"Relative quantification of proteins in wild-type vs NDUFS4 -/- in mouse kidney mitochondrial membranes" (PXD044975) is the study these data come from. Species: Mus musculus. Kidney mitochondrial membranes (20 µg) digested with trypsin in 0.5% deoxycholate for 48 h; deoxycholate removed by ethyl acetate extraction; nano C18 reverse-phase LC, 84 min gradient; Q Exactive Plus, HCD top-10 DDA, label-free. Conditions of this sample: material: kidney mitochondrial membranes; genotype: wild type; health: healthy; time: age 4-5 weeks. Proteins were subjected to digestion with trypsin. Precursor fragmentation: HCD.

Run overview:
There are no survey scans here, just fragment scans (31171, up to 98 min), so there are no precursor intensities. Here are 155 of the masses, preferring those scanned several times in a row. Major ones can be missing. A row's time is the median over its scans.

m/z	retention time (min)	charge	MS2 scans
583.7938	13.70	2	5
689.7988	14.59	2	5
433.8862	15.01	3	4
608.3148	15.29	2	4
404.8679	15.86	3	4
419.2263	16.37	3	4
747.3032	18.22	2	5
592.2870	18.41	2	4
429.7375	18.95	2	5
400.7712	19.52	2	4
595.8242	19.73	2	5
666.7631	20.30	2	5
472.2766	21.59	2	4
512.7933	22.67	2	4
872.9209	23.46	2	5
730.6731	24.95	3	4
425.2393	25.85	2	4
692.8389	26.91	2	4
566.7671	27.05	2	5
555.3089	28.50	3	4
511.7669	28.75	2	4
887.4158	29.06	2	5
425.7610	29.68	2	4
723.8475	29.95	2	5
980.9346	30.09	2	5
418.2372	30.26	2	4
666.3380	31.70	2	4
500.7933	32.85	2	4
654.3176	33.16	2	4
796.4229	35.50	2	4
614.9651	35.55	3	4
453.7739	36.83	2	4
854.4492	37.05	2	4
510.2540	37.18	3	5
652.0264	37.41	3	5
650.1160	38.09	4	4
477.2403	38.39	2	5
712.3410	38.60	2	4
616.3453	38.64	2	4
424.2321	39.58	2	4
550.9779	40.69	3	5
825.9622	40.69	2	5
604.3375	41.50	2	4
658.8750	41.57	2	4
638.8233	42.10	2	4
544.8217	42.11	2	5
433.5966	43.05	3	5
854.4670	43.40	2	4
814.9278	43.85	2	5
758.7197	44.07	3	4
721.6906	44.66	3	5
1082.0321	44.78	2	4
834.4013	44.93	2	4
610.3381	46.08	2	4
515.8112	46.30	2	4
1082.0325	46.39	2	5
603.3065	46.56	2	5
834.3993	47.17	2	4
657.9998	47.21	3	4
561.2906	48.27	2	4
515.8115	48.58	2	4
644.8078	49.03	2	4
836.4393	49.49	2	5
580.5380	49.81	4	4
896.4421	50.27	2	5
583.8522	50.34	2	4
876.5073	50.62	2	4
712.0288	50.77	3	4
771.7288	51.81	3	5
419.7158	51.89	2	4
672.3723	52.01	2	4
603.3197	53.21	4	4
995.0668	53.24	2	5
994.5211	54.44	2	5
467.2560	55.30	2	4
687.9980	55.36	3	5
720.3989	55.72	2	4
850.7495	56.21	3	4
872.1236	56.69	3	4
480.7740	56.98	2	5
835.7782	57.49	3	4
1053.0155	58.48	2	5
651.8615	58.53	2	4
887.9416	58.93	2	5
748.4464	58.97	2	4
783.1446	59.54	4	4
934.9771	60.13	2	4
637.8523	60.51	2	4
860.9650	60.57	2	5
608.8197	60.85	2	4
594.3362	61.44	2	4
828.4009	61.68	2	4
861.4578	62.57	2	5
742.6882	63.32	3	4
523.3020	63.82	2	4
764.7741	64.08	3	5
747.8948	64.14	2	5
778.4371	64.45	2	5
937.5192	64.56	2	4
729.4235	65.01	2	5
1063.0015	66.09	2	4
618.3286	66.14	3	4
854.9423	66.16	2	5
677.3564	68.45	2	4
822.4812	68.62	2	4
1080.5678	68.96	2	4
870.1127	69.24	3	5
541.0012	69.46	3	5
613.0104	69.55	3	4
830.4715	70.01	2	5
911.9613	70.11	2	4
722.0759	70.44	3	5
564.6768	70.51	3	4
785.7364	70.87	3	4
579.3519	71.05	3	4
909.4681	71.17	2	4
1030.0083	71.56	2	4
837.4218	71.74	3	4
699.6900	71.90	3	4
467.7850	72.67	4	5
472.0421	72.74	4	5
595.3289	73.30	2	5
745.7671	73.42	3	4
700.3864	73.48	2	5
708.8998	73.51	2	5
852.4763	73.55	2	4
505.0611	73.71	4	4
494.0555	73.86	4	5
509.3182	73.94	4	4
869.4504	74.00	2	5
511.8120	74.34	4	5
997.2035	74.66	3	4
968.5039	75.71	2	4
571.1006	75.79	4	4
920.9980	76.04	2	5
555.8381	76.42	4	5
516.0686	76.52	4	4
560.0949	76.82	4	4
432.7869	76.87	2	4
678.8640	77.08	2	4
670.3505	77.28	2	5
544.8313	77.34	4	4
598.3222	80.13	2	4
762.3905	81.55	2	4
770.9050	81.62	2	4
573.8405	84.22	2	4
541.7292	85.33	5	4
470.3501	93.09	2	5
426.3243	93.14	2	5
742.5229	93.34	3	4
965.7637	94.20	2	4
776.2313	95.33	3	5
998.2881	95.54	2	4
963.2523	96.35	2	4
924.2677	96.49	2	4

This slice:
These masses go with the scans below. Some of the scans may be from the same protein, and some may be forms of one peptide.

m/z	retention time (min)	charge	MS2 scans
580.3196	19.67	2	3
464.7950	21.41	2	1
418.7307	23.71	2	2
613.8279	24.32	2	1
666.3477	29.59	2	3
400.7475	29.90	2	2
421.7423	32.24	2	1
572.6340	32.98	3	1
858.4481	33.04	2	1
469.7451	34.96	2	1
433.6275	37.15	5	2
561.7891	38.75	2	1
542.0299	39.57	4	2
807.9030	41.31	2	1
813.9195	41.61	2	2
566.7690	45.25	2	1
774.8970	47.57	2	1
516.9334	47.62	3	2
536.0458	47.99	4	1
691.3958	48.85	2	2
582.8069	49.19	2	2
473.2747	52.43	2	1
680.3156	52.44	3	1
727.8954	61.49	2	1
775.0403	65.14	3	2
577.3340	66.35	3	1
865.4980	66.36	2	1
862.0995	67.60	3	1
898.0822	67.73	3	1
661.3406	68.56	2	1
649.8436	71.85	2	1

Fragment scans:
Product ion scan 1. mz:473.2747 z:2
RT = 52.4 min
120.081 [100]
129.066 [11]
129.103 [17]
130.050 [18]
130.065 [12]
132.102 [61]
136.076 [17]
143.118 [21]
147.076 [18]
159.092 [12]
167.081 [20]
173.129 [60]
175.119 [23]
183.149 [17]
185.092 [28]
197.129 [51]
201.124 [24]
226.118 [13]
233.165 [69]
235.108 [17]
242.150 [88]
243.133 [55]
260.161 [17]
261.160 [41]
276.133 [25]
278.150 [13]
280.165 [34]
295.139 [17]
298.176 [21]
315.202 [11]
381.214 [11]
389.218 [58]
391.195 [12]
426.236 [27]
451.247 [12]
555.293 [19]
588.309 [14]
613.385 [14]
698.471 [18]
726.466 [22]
Ranked matches: {"LFQPSIQL": "fairly high, 95%"}
Protein: Glutathione hydrolase 1 proenzyme (Ggt1, Q60928)
Peak annotations:
120.08 → imm. F
132.10 → y1
233.17 → a2
242.15 → y2-H2O
243.13 → y2-NH3
260.16 → y2
261.16 → b2
280.17 → int PSI-H2O
298.18 → int PSI
389.22 → b3
426.24 → int QPSI
555.29 → b5-H2O

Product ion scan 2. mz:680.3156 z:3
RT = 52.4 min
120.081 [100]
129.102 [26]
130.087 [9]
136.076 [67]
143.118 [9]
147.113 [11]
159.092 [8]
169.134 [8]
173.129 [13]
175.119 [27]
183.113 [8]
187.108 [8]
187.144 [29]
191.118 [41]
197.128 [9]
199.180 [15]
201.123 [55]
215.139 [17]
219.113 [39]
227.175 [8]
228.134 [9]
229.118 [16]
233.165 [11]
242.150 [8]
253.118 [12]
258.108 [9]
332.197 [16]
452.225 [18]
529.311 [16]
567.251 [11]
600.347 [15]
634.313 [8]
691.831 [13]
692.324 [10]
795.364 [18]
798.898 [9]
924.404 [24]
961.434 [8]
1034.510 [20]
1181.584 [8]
Ranked matches: {"DIQEAGGIMTVEDLN[Deamidated]NYR": "fairly high, 85%", "other": "very low, 15%"}
Protein: Glutathione hydrolase 1 proenzyme (Ggt1, Q60928)
Peak annotations:
136.08 → imm. Y
175.12 → y1
201.12 → a2
228.13 → int GGI
229.12 → b2
258.11 → int EAG
452.23 → y3
567.25 → y4
795.36 → y6
924.40 → y7

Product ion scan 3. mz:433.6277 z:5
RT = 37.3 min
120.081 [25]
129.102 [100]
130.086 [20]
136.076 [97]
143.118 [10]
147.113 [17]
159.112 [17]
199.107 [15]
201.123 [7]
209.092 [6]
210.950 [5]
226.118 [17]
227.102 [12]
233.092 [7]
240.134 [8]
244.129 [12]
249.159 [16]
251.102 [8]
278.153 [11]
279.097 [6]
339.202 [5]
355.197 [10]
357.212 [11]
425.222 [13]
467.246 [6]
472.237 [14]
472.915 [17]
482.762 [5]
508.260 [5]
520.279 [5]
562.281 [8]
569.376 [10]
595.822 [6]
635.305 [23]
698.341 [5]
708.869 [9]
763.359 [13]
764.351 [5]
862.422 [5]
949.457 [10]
Ranked matches: {"LYDKIDPEKLSVNSHFMK": "high, 99%"}
Protein: Acyl carrier protein, mitochondrial (Ndufab1, Q9CR21)
Peak annotations:
120.08 → imm. F
129.10 → y1-H2O
130.09 → y1-NH3
136.08 → imm. Y
147.11 → y1
199.11 → int PE-CO
201.12 → int LS
209.09 → int PE-H2O
227.10 → int PE
244.13 → int DK
249.16 → a2
251.10 → int YD-CO
278.15 → y2
279.10 → int YD
355.20 → int PEK
357.21 → int DKI
425.22 → y3
472.24 → int DKID
472.92 → y12 3+
520.28 → b4
562.28 → y4
595.82 → y10 2+
708.87 → y12 2+
763.36 → y6
862.42 → y7
949.46 → y8

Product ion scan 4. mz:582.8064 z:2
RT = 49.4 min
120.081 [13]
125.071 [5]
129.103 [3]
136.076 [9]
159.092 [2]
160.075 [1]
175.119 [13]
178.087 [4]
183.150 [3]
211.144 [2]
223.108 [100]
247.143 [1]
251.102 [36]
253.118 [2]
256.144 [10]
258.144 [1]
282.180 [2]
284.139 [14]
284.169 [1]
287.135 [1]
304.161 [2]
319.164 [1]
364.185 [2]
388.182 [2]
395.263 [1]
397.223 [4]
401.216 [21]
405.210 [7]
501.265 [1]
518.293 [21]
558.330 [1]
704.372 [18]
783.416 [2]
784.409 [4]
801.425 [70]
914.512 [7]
Ranked matches: {"SYLPWLTER": "high, 99%"}
Protein: D-amino-acid oxidase (Dao, P18894)
Peak annotations:
136.08 → imm. Y
159.09 → imm. W
175.12 → y1
183.15 → int LP-CO
211.14 → int LP
223.11 → a2
251.10 → b2
256.14 → int PW-CO
284.14 → int PW
287.14 → y2-NH3
304.16 → y2
364.19 → b3
388.18 → y3-NH3
397.22 → int LPW
401.22 → y6 2+
405.21 → y3
501.27 → y4-NH3
518.29 → y4
704.37 → y5
783.42 → y6-H2O
801.43 → y6
914.51 → y7

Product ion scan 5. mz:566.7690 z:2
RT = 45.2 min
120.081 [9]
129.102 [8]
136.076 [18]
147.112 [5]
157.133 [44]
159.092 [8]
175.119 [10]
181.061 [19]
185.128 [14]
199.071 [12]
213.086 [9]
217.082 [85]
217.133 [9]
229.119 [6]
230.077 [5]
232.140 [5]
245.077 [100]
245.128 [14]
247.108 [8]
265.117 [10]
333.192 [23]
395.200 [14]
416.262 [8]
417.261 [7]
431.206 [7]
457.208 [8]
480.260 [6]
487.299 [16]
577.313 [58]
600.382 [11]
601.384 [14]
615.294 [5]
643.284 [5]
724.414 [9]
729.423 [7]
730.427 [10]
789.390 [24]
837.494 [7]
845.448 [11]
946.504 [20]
Ranked matches: {"DEVPDPFWK": "high, 99%"}
Protein: D-amino-acid oxidase (Dao, P18894)
Peak annotations:
120.08 → imm. F
129.10 → y1-H2O
147.11 → y1
159.09 → imm. W
213.09 → int PD
217.08 → a2
217.13 → int PF-CO
229.12 → int EV
245.08 → b2
245.13 → int PF
333.19 → y2
395.20 → y6 2+
431.21 → int PFW
457.21 → int PDPF
480.26 → y3
577.31 → y4
643.28 → int PDPFW
789.39 → y6
Probably mixed in: ALTDELAALGR (2+), giving y1 175.12, b2 185.13, y2 232.14, y4 416.26, y5 487.30, y6 600.38, y7 729.42

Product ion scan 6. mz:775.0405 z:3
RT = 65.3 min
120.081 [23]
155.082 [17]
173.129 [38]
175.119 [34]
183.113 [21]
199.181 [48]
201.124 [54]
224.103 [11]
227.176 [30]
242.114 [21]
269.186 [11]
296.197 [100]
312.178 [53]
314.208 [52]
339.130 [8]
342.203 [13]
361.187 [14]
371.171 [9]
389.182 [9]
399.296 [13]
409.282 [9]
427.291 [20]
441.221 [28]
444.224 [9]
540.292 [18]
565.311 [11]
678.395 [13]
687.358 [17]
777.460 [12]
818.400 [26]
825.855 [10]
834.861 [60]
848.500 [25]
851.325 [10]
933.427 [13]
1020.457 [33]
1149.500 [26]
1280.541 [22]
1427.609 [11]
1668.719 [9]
Ranked matches: {"ISLLLDPGSFMESDMFVEHR": "high, 99%"}
Protein: Propionyl-CoA carboxylase beta chain, mitochondrial (Pccb, Q99MN9)
Peak annotations:
120.08 → imm. F
155.08 → int PG
173.13 → a2
175.12 → y1
183.11 → b2-H2O
199.18 → int LL-CO
201.12 → b2
224.10 → int PGS-H2O
227.18 → int LL
242.11 → int PGS
296.20 → b3-H2O
312.18 → y2
314.21 → b3
342.20 → int LLD
389.18 → int PGSF
399.30 → a4
409.28 → b4-H2O
427.29 → b4
441.22 → y3
540.29 → y4
687.36 → y5
818.40 → y6
825.86 → y14-H2O 2+
834.86 → y14 2+
933.43 → y7
1020.46 → y8
1149.50 → y9
1280.54 → y10
1427.61 → y11
1668.72 → y14

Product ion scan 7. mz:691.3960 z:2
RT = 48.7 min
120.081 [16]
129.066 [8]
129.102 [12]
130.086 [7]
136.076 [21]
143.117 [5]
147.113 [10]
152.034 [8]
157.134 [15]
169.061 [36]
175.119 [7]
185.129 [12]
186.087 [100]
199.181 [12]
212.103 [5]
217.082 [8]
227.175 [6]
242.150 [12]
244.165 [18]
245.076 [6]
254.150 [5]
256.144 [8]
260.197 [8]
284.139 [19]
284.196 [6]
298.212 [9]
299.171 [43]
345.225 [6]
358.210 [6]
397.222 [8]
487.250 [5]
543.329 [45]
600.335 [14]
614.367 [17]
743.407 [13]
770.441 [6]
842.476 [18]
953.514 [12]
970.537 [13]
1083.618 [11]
Ranked matches: {"GQIIQVEAPWIK": "high, 99%"}
Protein: D-amino-acid oxidase (Dao, P18894)
Peak annotations:
129.10 → y1-H2O
130.09 → y1-NH3
147.11 → y1
169.06 → b2-NH3
186.09 → b2
199.18 → int II-CO
227.18 → int II
242.15 → int QI
256.14 → int PW-CO
260.20 → y2
284.14 → int PW
299.17 → b3
397.22 → int PWI
543.33 → y4
614.37 → y5
743.41 → y6
842.48 → y7
953.51 → y8-NH3
970.54 → y8
1083.62 → y9

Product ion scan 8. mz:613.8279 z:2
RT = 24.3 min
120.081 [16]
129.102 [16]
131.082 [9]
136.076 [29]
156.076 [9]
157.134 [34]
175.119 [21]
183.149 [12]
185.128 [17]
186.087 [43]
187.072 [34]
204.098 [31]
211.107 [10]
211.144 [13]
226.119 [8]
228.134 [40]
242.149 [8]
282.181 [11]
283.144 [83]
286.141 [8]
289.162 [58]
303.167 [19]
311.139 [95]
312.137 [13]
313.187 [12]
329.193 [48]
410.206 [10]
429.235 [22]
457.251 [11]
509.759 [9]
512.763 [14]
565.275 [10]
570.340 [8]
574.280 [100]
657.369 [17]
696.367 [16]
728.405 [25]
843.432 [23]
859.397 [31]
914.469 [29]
Ranked matches: {"ALQADASLQPGR": "high, 99%"}
Protein: D-amino-acid oxidase (Dao, P18894)
Peak annotations:
157.13 → a2
175.12 → y1
185.13 → b2
313.19 → b3
329.19 → y3
457.25 → y4
512.76 → y10-H2O 2+
570.34 → y5
657.37 → y6
728.41 → y7
843.43 → y8
914.47 → y9

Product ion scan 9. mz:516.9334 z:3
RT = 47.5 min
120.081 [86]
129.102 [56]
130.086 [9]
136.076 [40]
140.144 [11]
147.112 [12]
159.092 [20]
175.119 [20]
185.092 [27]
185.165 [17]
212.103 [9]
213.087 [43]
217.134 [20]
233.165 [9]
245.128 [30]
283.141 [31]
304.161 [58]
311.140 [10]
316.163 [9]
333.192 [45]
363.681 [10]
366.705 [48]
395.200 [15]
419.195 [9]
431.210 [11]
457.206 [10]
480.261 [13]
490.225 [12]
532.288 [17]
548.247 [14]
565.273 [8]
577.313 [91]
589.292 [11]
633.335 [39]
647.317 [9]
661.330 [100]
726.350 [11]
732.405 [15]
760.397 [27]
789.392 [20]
Against scan 5, this peptide measures about 416.25 Da heavier. The peaks in common include scan 5's y1, y2, y3, y4, y6 and y6 2+. Moved by the same mass: scan 5's b2 to 661.33 (b5 here).
Ranked matches: {"LFRDEVPDPFWK": "high, 99%"}
Protein: D-amino-acid oxidase (Dao, P18894)
Peak annotations:
120.08 → imm. F
129.10 → y1-H2O
130.09 → y1-NH3
147.11 → y1
159.09 → imm. W
185.09 → int PD-CO
213.09 → int PD
217.13 → int PF-CO
233.17 → a2
245.13 → int PF
316.16 → y2-NH3
333.19 → y2
395.20 → y6 2+
431.21 → int PFW
457.21 → int PDPF
480.26 → y3
532.29 → b4
548.25 → int FRDE
577.31 → y4
633.34 → a5
661.33 → b5
732.41 → a6
760.40 → b6
789.39 → y6

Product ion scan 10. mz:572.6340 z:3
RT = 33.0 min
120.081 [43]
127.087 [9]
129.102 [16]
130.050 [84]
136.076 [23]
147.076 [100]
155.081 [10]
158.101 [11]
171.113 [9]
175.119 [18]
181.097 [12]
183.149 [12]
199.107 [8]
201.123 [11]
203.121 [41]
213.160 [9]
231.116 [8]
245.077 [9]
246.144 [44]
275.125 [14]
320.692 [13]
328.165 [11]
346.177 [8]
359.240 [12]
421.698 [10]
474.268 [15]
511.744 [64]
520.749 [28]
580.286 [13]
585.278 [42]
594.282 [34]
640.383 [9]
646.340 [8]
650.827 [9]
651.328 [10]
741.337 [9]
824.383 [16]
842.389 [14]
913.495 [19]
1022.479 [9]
Ranked matches: {"HHHTEVTPTFIAVVQ": "high, 99%"}
Protein: Glutathione hydrolase 1 proenzyme (Ggt1, Q60928)
Peak annotations:
120.08 → imm. F
130.05 → y1-NH3
147.08 → y1
171.11 → int AV
181.10 → int TP-H2O
199.11 → int TP
201.12 → int VT
246.14 → y2
275.13 → b2
328.17 → int PTF-H2O
346.18 → int PTF
421.70 → b7 2+
511.74 → b9-H2O 2+
520.75 → b9 2+
585.28 → b10-H2O 2+
594.28 → b10 2+
650.83 → b11 2+
651.33 → b11 2+ 13C
741.34 → b6
824.38 → b7-H2O
842.39 → b7
1022.48 → b9-H2O

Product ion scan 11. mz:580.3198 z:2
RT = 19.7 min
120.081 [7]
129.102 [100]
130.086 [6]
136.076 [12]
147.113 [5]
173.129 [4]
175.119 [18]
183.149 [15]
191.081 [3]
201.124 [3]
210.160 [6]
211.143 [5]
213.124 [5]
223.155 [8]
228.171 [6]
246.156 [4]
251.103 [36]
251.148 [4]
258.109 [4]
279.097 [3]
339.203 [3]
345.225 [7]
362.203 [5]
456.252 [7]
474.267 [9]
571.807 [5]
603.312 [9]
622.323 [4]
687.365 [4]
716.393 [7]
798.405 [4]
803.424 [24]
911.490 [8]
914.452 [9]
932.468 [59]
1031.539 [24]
Ranked matches: {"KVESLEEVAR": "high, 99%"}
Protein: D-amino-acid oxidase (Dao, P18894)
Peak annotations:
173.13 → int SL-CO
175.12 → y1
201.12 → int SL
210.16 → b2-H2O
211.14 → b2-NH3
228.17 → b2
246.16 → y2
339.20 → b3-H2O
345.23 → y3
456.25 → y4-H2O
474.27 → y4
571.81 → p-NH3 2+
603.31 → y5
716.39 → y6
803.42 → y7
914.45 → y8-H2O
932.47 → y8
1031.54 → y9

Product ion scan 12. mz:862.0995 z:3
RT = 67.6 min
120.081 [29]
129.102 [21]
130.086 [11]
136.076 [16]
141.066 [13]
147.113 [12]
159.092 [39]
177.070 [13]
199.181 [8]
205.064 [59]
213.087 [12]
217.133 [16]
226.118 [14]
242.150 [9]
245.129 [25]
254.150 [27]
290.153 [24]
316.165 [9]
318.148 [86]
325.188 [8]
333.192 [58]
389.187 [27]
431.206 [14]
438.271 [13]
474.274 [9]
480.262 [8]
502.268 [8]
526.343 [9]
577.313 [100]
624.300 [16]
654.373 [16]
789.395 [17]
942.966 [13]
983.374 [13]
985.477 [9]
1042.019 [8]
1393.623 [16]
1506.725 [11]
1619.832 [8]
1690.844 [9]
Against scan 9, this peptide measures about 1035.50 Da heavier. Recurring here: that scan's y1, y2, y3, y4 and y6.
Ranked matches: {"M[Oxidation]GLALISGYNLFRDEVPDPFWK": "fairly high, 90%"}
Protein: D-amino-acid oxidase (Dao, P18894)
Peak annotations:
120.08 → imm. F
129.10 → y1-H2O
130.09 → y1-NH3
136.08 → imm. Y
141.07 → b2-CH4SO
147.11 → y1
159.09 → imm. W
177.07 → a2
205.06 → b2
213.09 → int PD
217.13 → int PF-CO
242.15 → int GLA
245.13 → int PF
254.15 → b3-CH4SO
290.15 → a3
316.17 → y2-NH3
318.15 → b3
325.19 → b4-CH4SO
333.19 → y2
389.19 → b4
431.21 → int PFW
438.27 → b5-CH4SO
474.27 → a5
480.26 → y3
502.27 → b5
577.31 → y4
789.40 → y6
985.48 → y16 2+
1042.02 → y17 2+

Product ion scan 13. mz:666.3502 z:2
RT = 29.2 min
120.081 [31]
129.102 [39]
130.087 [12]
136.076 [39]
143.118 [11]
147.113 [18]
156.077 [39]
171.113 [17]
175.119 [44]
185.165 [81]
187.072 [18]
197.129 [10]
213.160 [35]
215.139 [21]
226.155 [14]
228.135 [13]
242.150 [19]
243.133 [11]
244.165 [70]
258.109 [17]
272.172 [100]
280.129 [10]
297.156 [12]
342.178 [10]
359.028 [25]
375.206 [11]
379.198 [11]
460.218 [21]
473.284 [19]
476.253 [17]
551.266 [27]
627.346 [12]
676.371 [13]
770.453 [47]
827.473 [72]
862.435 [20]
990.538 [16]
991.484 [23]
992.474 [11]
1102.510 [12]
Ranked matches: {"VLQEGETVTMPK": "high, 99%"}
Protein: Glutathione hydrolase 1 proenzyme (Ggt1, Q60928)
Peak annotations:
129.10 → y1-H2O
130.09 → y1-NH3
147.11 → y1
185.17 → a2
213.16 → b2
226.16 → y2-H2O
244.17 → y2
375.21 → y3
476.25 → y4
551.27 → y10-H2O 2+
676.37 → y6
862.44 → y8
991.48 → y9
1102.51 → y10-NH3

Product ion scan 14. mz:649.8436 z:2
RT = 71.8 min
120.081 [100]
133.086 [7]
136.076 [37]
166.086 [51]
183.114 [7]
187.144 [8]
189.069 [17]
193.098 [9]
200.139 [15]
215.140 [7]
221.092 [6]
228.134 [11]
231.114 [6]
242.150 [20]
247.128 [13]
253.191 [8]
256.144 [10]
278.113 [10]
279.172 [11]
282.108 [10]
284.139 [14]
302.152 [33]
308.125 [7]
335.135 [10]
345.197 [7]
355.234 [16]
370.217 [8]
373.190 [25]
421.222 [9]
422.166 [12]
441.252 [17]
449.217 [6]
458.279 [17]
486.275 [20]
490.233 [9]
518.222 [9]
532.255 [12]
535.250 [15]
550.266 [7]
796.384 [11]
Ranked matches: {"MGLALISGYNLF": "high, 99%"}
Protein: D-amino-acid oxidase (Dao, P18894)
Peak annotations:
120.08 → imm. F
136.08 → imm. Y
166.09 → y1
189.07 → b2
193.10 → int GY-CO
200.14 → int NL-CO
221.09 → int GY
228.13 → int NL
242.15 → int GLA
278.11 → int YN
279.17 → y2
284.14 → b3-H2O
302.15 → b3
308.13 → int SGY
335.14 → int GYN
345.20 → a4
355.23 → int GLAL
373.19 → b4
422.17 → int SGYN
458.28 → a5
486.28 → b5
796.38 → y7-NH3

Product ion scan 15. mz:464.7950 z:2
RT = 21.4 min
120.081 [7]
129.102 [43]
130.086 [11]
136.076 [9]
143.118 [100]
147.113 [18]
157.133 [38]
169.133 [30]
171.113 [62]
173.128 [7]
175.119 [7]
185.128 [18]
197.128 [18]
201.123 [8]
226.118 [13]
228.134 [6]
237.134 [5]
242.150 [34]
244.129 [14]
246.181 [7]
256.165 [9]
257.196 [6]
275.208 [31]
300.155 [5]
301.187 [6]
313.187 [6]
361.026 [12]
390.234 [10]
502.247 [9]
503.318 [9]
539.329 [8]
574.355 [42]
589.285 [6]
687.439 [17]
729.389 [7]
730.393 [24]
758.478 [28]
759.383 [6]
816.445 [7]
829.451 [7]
Ranked matches: {"GLAIALDKK": "high, 99%"}
Protein: Glutathione hydrolase 1 proenzyme (Ggt1, Q60928)
Peak annotations:
129.10 → y1-H2O
130.09 → y1-NH3
143.12 → a2
147.11 → y1
157.13 → int LA-CO
171.11 → b2
185.13 → int LA
242.15 → b3
244.13 → int DK
256.17 → int AIA
257.20 → y2-H2O
275.21 → y2
300.16 → int ALD
390.23 → y3
503.32 → y4
574.36 → y5
687.44 → y6
758.48 → y7

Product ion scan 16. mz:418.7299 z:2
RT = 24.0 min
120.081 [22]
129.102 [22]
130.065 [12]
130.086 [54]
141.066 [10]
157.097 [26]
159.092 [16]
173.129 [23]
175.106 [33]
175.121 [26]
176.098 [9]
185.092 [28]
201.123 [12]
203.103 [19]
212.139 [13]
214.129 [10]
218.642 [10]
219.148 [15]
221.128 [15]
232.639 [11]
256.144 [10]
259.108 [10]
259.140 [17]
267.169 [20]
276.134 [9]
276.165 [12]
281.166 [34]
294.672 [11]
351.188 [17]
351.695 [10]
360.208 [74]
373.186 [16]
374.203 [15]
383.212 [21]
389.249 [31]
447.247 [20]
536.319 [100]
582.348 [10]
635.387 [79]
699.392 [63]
Ranked matches: {"HGRLPWA": "fairly high, 95%"}
Protein: Glutathione hydrolase 1 proenzyme (Ggt1, Q60928) (or a close relative)
Peak annotations:
159.09 → imm. W
232.64 → b4 2+
276.13 → y2
281.17 → b5 2+
351.19 → b3
373.19 → y3
374.20 → b6 2+
447.25 → b4-NH3
699.39 → y6

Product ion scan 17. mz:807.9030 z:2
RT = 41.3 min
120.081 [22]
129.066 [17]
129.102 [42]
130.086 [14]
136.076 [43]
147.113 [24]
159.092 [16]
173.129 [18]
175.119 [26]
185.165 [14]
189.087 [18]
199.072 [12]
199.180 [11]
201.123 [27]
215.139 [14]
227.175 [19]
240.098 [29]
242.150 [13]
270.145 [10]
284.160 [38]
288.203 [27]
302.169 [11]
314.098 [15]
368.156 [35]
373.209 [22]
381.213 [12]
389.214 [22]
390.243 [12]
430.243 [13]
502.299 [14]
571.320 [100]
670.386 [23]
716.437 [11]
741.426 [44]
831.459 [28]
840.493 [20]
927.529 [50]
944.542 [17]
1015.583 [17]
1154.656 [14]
Ranked matches: {"DSEEGGLSVAVPGEIR": "high, 99%"}
Protein: Glutathione hydrolase 1 proenzyme (Ggt1, Q60928)
Peak annotations:
175.12 → y1
288.20 → y2
314.10 → b3-H2O
571.32 → y5
670.39 → y6
741.43 → y7
840.49 → y8
927.53 → y9
1154.66 → y12

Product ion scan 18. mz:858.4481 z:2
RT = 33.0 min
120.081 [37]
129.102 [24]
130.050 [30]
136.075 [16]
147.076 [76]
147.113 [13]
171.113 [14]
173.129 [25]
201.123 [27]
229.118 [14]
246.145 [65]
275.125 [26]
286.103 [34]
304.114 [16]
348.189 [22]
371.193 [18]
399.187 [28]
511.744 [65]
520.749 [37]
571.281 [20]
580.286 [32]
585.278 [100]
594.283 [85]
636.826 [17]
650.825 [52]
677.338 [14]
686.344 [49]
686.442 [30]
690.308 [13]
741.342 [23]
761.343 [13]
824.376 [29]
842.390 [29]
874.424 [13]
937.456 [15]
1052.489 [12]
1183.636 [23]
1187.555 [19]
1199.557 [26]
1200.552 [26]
Same neutral mass as scan 10, at another charge and at about the same time. Shared peaks include scan 10's b2, b6, b7, b9 2+, b10 2+, b11 2+, y1 and y2.
Ranked matches: {"HHHTEVTPTFIAVVQ": "high, 99%"}
Protein: Glutathione hydrolase 1 proenzyme (Ggt1, Q60928)
Peak annotations:
120.08 → imm. F
130.05 → y1-NH3
147.08 → y1
171.11 → int AV
173.13 → int VT-CO
201.12 → int VT
229.12 → y2-NH3
246.15 → y2
275.13 → b2
511.74 → b9-H2O 2+
520.75 → b9 2+
585.28 → b10-H2O 2+
594.28 → b10 2+
650.83 → b11 2+
677.34 → b12-H2O 2+
686.34 → b12 2+
741.34 → b6
824.38 → b7-H2O
842.39 → b7
1187.56 → b10

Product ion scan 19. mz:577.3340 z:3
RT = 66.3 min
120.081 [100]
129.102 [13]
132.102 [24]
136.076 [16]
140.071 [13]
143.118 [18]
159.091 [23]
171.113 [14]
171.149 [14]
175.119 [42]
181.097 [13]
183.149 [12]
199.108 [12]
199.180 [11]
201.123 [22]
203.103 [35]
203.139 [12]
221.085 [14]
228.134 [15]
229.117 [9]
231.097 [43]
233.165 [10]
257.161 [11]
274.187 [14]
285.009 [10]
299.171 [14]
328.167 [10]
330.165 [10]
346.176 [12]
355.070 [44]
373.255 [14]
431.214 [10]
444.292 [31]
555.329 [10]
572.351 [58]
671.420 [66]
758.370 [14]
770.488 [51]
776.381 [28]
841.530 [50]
Ranked matches: {"TEVTPTFIAVVQAVVR": "high, 99%"}
Protein: Glutathione hydrolase 1 proenzyme (Ggt1, Q60928)
Peak annotations:
120.08 → imm. F
143.12 → int AV-CO
171.11 → int AV
175.12 → y1
181.10 → int TP-H2O
199.11 → int TP
201.12 → int VT
203.10 → a2
228.13 → int VQ
229.12 → int EV
231.10 → b2
257.16 → y2-NH3
274.19 → y2
299.17 → int VQA
328.17 → int PTF-H2O
330.17 → b3
346.18 → int PTF
373.26 → y3
431.21 → b4
444.29 → y4
555.33 → y5-NH3
572.35 → y5
671.42 → y6
758.37 → b7-H2O
770.49 → y7
776.38 → b7
841.53 → y8

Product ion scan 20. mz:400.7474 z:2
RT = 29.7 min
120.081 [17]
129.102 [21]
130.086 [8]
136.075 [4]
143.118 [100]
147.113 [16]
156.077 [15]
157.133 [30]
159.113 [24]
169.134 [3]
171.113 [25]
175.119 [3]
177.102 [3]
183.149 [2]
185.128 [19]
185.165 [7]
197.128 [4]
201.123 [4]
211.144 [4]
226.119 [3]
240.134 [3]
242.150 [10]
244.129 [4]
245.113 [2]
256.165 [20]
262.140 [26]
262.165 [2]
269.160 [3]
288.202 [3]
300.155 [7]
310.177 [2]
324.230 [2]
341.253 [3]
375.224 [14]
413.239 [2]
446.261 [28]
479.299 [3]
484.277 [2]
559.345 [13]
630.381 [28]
Against scan 15, the neutral mass is about 128.10 Da lighter. Recurring here: scan 15's b2, b3 and y1. Moved by the same mass: that scan's y3 to 262.14 (y2 here), y4 to 375.22 (y3 here), y5 to 446.26 (y4 here), y6 to 559.35 (y5 here), y7 to 630.38 (y6 here).
Ranked matches: {"GLAIALDK": "high, 99%"}
Protein: Glutathione hydrolase 1 proenzyme (Ggt1, Q60928)
Peak annotations:
129.10 → y1-H2O
130.09 → y1-NH3
143.12 → a2
147.11 → y1
157.13 → int LA-CO
171.11 → b2
185.13 → int LA
242.15 → b3
244.13 → y2-H2O
245.11 → y2-NH3
256.17 → int AIA
262.14 → y2
300.16 → int ALD
375.22 → y3
413.24 → int IALD
446.26 → y4
559.35 → y5
630.38 → y6

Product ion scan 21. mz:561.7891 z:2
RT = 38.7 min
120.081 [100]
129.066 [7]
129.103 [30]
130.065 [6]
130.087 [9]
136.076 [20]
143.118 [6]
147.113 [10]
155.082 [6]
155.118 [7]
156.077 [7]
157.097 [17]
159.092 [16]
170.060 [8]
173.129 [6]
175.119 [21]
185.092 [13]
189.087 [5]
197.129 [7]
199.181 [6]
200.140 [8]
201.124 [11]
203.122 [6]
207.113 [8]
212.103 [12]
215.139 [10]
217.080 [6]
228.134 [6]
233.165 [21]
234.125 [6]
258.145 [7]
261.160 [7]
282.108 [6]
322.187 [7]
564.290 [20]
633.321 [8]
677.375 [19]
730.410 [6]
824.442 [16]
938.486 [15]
Ranked matches: {"SPNFINQFR": "high, 99%"}
Protein: Glutathione hydrolase 1 proenzyme (Ggt1, Q60928)
Peak annotations:
120.08 → imm. F
157.10 → a2
175.12 → y1
185.09 → b2
200.14 → int IN-CO
212.10 → int PN
228.13 → int IN
233.17 → int FI-CO
261.16 → int FI
282.11 → b3-NH3
322.19 → y2
564.29 → y4
677.38 → y5
824.44 → y6
938.49 → y7

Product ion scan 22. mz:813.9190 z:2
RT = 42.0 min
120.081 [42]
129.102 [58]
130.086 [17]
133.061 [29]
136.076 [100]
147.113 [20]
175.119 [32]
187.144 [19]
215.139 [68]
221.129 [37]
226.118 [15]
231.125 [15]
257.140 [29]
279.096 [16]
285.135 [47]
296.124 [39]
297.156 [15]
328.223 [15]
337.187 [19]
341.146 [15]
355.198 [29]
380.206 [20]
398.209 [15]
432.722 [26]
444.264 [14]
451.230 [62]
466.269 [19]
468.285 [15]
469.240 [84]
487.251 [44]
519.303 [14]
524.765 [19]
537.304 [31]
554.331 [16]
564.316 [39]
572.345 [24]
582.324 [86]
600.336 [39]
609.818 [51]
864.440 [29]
Ranked matches: {"HFILTHDPSLGIYN": "fairly high, 85%", "other": "very low, 15%"}
Protein: D-amino-acid oxidase (Dao, P18894)
Peak annotations:
120.08 → imm. F
133.06 → y1
136.08 → imm. Y
257.14 → a2
279.10 → y2-NH3
285.14 → b2
296.12 → y2
328.22 → int ILT
355.20 → int PSLG
380.21 → b3-H2O
432.72 → b7 2+
468.29 → int PSLGI
524.77 → b9 2+
609.82 → b11 2+
864.44 → b7

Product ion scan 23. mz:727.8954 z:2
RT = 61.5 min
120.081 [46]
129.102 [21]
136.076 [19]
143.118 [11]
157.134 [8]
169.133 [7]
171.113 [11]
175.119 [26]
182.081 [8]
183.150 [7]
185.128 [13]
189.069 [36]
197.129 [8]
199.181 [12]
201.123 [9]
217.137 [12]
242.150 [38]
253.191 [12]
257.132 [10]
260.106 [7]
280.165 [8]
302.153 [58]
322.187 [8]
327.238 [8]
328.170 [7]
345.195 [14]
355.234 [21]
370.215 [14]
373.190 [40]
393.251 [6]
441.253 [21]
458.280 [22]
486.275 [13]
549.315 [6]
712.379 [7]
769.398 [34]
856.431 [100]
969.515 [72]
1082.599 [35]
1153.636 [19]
Against scan 14, this peptide measures about 156.10 Da heavier. Recurring here: that scan's b2, b3, b4 and b5. Moved by the same mass: that scan's y1 to 322.19 (y2 here).
Ranked matches: {"MGLALISGYNLFR": "high, 99%"}
Protein: D-amino-acid oxidase (Dao, P18894)
Peak annotations:
120.08 → imm. F
136.08 → imm. Y
143.12 → int GL-CO
157.13 → int LA-CO
171.11 → int GL
175.12 → y1
185.13 → int LA
189.07 → b2
201.12 → int IS
242.15 → int GLA
302.15 → b3
322.19 → y2
345.20 → a4
355.23 → int GLAL
373.19 → b4
458.28 → a5
486.28 → b5
549.32 → y4
712.38 → y5
769.40 → y6
856.43 → y7
969.52 → y8
1082.60 → y9
1153.64 → y10

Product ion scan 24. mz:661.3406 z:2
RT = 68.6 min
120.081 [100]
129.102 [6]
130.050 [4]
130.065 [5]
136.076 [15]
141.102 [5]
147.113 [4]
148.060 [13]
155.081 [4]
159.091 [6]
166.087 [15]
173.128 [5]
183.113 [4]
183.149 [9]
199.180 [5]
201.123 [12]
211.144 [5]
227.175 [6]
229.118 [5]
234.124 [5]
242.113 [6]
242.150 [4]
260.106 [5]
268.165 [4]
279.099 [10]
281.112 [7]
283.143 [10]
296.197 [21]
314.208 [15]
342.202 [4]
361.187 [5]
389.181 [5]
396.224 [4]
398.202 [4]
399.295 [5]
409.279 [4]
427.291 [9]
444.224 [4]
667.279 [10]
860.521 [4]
Compared with scan 6, the neutral mass is about 1001.43 Da lighter. The peaks in common include scan 6's b2, b3 and b4. Moved by the same mass: that scan's y14 to 667.28 (y6 here).
Ranked matches: {"ISLLLDPGSFME": "high, 99%"}
Protein: Propionyl-CoA carboxylase beta chain, mitochondrial (Pccb, Q99MN9)
Peak annotations:
120.08 → imm. F
130.05 → y1-H2O
148.06 → y1
155.08 → int PG
173.13 → a2
183.11 → b2-H2O
199.18 → int LL-CO
201.12 → b2
227.18 → int LL
229.12 → int LD
242.11 → int PGS
279.10 → y2
296.20 → b3-H2O
314.21 → b3
342.20 → int LLD
389.18 → int PGSF
399.30 → a4
409.28 → b4-H2O
427.29 → b4
667.28 → y6

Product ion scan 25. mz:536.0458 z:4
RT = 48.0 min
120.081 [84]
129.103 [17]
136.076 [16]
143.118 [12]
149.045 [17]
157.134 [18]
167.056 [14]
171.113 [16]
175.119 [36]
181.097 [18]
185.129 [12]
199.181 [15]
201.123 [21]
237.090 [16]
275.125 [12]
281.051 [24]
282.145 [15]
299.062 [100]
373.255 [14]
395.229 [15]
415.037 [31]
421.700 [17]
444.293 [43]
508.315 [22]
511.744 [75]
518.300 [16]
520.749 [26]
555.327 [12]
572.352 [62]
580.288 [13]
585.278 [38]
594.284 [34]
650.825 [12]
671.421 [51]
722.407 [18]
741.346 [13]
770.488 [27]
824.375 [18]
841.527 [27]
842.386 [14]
Compared with scan 19, this peptide measures about 411.17 Da heavier. The peaks in common include scan 19's y1, y3, y4, y5, y6, y7 and y8. Shifted by that mass: scan 19's b3 to 741.35 (b6 here), b4 to 842.39 (b7 here).
Ranked matches: {"HHHTEVTPTFIAVVQAVVR": "high, 99%"}
Protein: Glutathione hydrolase 1 proenzyme (Ggt1, Q60928)
Peak annotations:
120.08 → imm. F
143.12 → int AV-CO
157.13 → int IA-CO
171.11 → int AV
175.12 → y1
185.13 → int IA
201.12 → int VT
275.13 → b2
373.26 → y3
421.70 → b7 2+
444.29 → y4
511.74 → b9-H2O 2+
520.75 → b9 2+
555.33 → y5-NH3
572.35 → y5
585.28 → b10-H2O 2+
594.28 → b10 2+
650.83 → b11 2+
671.42 → y6
741.35 → b6
770.49 → y7
824.38 → b7-H2O
841.53 → y8
842.39 → b7

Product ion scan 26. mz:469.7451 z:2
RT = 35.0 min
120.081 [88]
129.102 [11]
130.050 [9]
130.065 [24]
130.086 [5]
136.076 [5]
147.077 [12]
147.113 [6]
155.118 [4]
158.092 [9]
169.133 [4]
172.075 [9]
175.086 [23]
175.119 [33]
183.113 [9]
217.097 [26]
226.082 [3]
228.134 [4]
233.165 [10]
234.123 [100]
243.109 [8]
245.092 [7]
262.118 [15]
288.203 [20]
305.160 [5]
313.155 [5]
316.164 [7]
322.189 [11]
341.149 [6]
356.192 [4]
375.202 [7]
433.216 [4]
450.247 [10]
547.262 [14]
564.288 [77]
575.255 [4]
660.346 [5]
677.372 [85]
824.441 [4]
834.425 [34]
Against scan 21, the neutral mass is about 184.09 Da lighter. Shared peaks include that scan's y1, y2, y4, y5 and y6.
Ranked matches: {"NFINQFR": "high, 99%"}
Protein: Glutathione hydrolase 1 proenzyme (Ggt1, Q60928)
Peak annotations:
120.08 → imm. F
158.09 → y1-NH3
175.12 → y1
228.13 → int IN
234.12 → a2
243.11 → int NQ
245.09 → b2-NH3
262.12 → b2
305.16 → y2-NH3
322.19 → y2
356.19 → int INQ
375.20 → b3
433.22 → y3-NH3
450.25 → y3
547.26 → y4-NH3
564.29 → y4
660.35 → y5-NH3
677.37 → y5
824.44 → y6

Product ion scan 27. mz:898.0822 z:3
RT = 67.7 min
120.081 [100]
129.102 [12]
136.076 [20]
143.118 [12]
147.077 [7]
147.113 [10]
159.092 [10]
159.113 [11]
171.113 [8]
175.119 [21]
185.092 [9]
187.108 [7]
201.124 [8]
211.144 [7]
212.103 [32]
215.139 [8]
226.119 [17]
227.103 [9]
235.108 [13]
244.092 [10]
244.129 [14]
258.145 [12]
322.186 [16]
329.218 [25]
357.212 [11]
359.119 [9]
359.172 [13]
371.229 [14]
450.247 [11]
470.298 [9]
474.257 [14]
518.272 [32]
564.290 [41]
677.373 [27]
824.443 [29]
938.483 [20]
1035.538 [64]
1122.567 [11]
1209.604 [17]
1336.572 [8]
Against scan 21, this peptide measures about 1569.66 Da heavier. Recurring here: scan 21's y1, y2, y4, y5, y6 and y7.
Ranked matches: {"VSGILFNDEMDDFSSPNFINQFR": "high, 99%"}
Protein: Glutathione hydrolase 1 proenzyme (Ggt1, Q60928)
Peak annotations:
120.08 → imm. F
143.12 → int GI-CO
159.11 → a2
171.11 → int GI
175.12 → y1
185.09 → int SP
187.11 → b2
212.10 → int PN
226.12 → b3-H2O
235.11 → int FS
244.13 → b3
258.15 → int SGI
322.19 → y2
329.22 → a4
357.21 → b4
359.12 → int NDE
359.17 → int PNF
371.23 → int SGIL
450.25 → y3
470.30 → b5
518.27 → y8 2+
564.29 → y4
677.37 → y5
824.44 → y6
938.48 → y7
1035.54 → y8
1122.57 → y9
1209.60 → y10
1336.57 → b12

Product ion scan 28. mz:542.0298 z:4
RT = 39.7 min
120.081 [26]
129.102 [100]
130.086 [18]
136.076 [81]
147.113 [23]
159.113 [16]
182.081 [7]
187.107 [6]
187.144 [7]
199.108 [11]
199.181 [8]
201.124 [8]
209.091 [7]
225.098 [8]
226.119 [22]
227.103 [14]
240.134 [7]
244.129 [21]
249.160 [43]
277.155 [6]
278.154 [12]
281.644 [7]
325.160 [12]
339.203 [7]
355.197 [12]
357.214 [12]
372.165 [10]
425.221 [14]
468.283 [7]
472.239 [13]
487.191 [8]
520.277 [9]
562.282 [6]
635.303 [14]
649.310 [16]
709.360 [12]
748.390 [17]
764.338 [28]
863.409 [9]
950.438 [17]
Compared with scan 3, this peptide measures about 0.99 Da heavier. The peaks in common include that scan's b4, y1, y2, y3 and y4. Moved by the same mass, divided by the ion's charge: scan 3's y6 to 764.34, y7 to 863.41, y8 to 950.44, y12 2+ to 709.36.
Ranked matches: {"LYDKIDPEKLSVN[Deamidated]SHFMK": "high, 99%"}
Protein: Acyl carrier protein, mitochondrial (Ndufab1, Q9CR21)
Peak annotations:
120.08 → imm. F
129.10 → y1-H2O
130.09 → y1-NH3
136.08 → imm. Y
147.11 → y1
159.11 → int SV-CO
187.11 → int SV
199.11 → int PE-CO
201.12 → int LS
209.09 → int PE-H2O
225.10 → int SH
227.10 → int PE
244.13 → int DK
249.16 → a2
277.16 → b2
278.15 → y2
281.64 → y4 2+
325.16 → y5 2+
355.20 → int PEK
357.21 → int DKI
372.17 → int SHF
425.22 → y3
468.28 → int PEKL
472.24 → int DKID
487.19 → int N[Deamidated]SHF
520.28 → b4
562.28 → y4
649.31 → y5
709.36 → y12 2+
748.39 → b6
764.34 → y6
863.41 → y7
950.44 → y8

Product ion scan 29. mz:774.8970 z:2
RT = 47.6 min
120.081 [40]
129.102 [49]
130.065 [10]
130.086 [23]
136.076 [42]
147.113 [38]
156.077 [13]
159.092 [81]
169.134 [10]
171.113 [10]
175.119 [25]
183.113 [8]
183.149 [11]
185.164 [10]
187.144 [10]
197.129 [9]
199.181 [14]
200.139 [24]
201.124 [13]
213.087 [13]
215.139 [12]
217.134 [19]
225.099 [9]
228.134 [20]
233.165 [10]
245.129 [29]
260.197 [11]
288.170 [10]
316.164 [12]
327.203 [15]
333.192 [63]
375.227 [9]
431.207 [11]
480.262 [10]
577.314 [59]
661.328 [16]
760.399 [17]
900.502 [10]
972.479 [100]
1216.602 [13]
Same neutral mass as scan 9, at another charge and at about the same time. Shared peaks include that scan's b5, b6, y1, y2, y3 and y4.
Ranked matches: {"LFRDEVPDPFWK": "high, 99%"}
Protein: D-amino-acid oxidase (Dao, P18894)
Peak annotations:
120.08 → imm. F
129.10 → y1-H2O
130.09 → y1-NH3
147.11 → y1
159.09 → imm. W
169.13 → int VP-CO
197.13 → int VP
213.09 → int PD
217.13 → int PF-CO
233.17 → a2
245.13 → int PF
316.16 → y2-NH3
333.19 → y2
431.21 → int PFW
480.26 → y3
577.31 → y4
661.33 → b5
760.40 → b6
972.48 → b8
1216.60 → b10

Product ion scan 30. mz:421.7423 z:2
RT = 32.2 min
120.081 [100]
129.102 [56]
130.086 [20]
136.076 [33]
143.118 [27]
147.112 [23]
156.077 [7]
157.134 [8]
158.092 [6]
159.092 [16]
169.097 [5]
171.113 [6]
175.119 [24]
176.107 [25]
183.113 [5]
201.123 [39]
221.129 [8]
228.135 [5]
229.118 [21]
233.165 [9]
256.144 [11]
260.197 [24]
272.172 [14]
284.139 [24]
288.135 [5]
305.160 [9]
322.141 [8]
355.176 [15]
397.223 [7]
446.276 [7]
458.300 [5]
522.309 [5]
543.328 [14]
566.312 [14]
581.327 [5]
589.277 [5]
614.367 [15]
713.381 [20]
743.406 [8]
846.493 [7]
Compared with scan 7, this peptide measures about 539.31 Da lighter. Shared peaks include that scan's y1, y2, y4, y5 and y6.
Ranked matches: {"VEAPWIK": "high, 99%"}
Protein: D-amino-acid oxidase (Dao, P18894)
Peak annotations:
129.10 → y1-H2O
130.09 → y1-NH3
147.11 → y1
159.09 → imm. W
201.12 → a2
229.12 → b2
260.20 → y2
272.17 → y4 2+
355.18 → int APW
397.22 → int PWI
446.28 → y3
543.33 → y4
614.37 → y5
743.41 → y6

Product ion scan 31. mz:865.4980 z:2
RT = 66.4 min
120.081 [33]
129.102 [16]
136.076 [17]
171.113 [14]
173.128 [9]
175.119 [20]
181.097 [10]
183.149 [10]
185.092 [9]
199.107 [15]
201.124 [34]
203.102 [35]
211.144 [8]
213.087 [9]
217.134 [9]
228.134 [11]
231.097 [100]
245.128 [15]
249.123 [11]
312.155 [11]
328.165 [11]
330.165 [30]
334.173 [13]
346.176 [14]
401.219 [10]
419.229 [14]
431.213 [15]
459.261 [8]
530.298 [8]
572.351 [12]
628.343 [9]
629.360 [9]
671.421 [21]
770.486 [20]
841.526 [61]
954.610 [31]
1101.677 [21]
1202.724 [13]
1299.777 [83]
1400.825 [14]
Same neutral mass as scan 19, at another charge and at about the same time. Recurring here: scan 19's b2, b3, b4, y1, y5, y6, y7 and y8.
Ranked matches: {"TEVTPTFIAVVQAVVR": "high, 99%"}
Protein: Glutathione hydrolase 1 proenzyme (Ggt1, Q60928)
Peak annotations:
120.08 → imm. F
171.11 → int AV
173.13 → int VT-CO
175.12 → y1
181.10 → int TP-H2O
199.11 → int TP
201.12 → int VT
203.10 → a2
213.09 → b2-H2O
228.13 → int VQ
231.10 → b2
249.12 → int TF
312.16 → b3-H2O
328.17 → int PTF-H2O
330.17 → b3
346.18 → int PTF
431.21 → b4
459.26 → int PTFI
530.30 → int PTFIA
572.35 → y5
671.42 → y6
770.49 → y7
841.53 → y8
954.61 → y9
1101.68 → y10
1202.72 → y11
1299.78 → y12
1400.83 → y13

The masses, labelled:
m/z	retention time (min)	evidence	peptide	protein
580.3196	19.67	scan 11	KVESLEEVAR	Dao
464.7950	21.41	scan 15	GLAIALDKK	Ggt1
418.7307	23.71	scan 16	HGRLPWA	Ggt1 (or a close relative)
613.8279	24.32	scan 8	ALQADASLQPGR	Dao
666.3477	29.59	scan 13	VLQEGETVTMPK	Ggt1
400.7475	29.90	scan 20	GLAIALDK	Ggt1
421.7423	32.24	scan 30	VEAPWIK	Dao
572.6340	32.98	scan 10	HHHTEVTPTFIAVVQ	Ggt1
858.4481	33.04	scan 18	HHHTEVTPTFIAVVQ	Ggt1
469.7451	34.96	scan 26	NFINQFR	Ggt1
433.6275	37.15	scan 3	LYDKIDPEKLSVNSHFMK	Ndufab1
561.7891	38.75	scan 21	SPNFINQFR	Ggt1
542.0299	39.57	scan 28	LYDKIDPEKLSVN[Deamidated]SHFMK	Ndufab1
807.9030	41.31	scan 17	DSEEGGLSVAVPGEIR	Ggt1
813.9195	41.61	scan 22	HFILTHDPSLGIYN	Dao
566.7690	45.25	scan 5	DEVPDPFWK	Dao
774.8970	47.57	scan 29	LFRDEVPDPFWK	Dao
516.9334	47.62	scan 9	LFRDEVPDPFWK	Dao
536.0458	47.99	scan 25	HHHTEVTPTFIAVVQAVVR	Ggt1
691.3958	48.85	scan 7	GQIIQVEAPWIK	Dao
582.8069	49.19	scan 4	SYLPWLTER	Dao
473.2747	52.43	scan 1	LFQPSIQL	Ggt1
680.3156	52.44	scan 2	DIQEAGGIMTVEDLN[Deamidated]NYR	Ggt1
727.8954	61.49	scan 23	MGLALISGYNLFR	Dao
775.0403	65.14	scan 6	ISLLLDPGSFMESDMFVEHR	Pccb
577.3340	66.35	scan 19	TEVTPTFIAVVQAVVR	Ggt1
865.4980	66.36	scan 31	TEVTPTFIAVVQAVVR	Ggt1
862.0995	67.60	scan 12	M[Oxidation]GLALISGYNLFRDEVPDPFWK	Dao
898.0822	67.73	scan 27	VSGILFNDEMDDFSSPNFINQFR	Ggt1
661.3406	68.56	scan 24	ISLLLDPGSFME	Pccb
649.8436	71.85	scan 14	MGLALISGYNLF	Dao

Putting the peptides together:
- Scans 1, 2, 10, 13, 15, 16, 17, 18, 19, 20, 21, 25, 26, 27 and 31: 13 peptides of Glutathione hydrolase 1 proenzyme (Ggt1, Q60928). These scans cover residues 123-138, 147-153, 155-162, 172-180, 200-211, 239-256, 411-433 and 530-548 of its 568 residues. 1 of the peptides could also come from a close relative.
- Scans 4, 5, 7, 8, 9, 11, 12, 14, 22, 23, 29 and 30: 11 peptides of D-amino-acid oxidase (Dao, P18894). These scans cover residues 86-107, 142-150, 162-171 and 186-223 of its 345 residues.
- Scans 6 and 24: 2 peptides of Propionyl-CoA carboxylase beta chain, mitochondrial (Pccb, Q99MN9). These scans cover residues 72-91 of its 541 residues.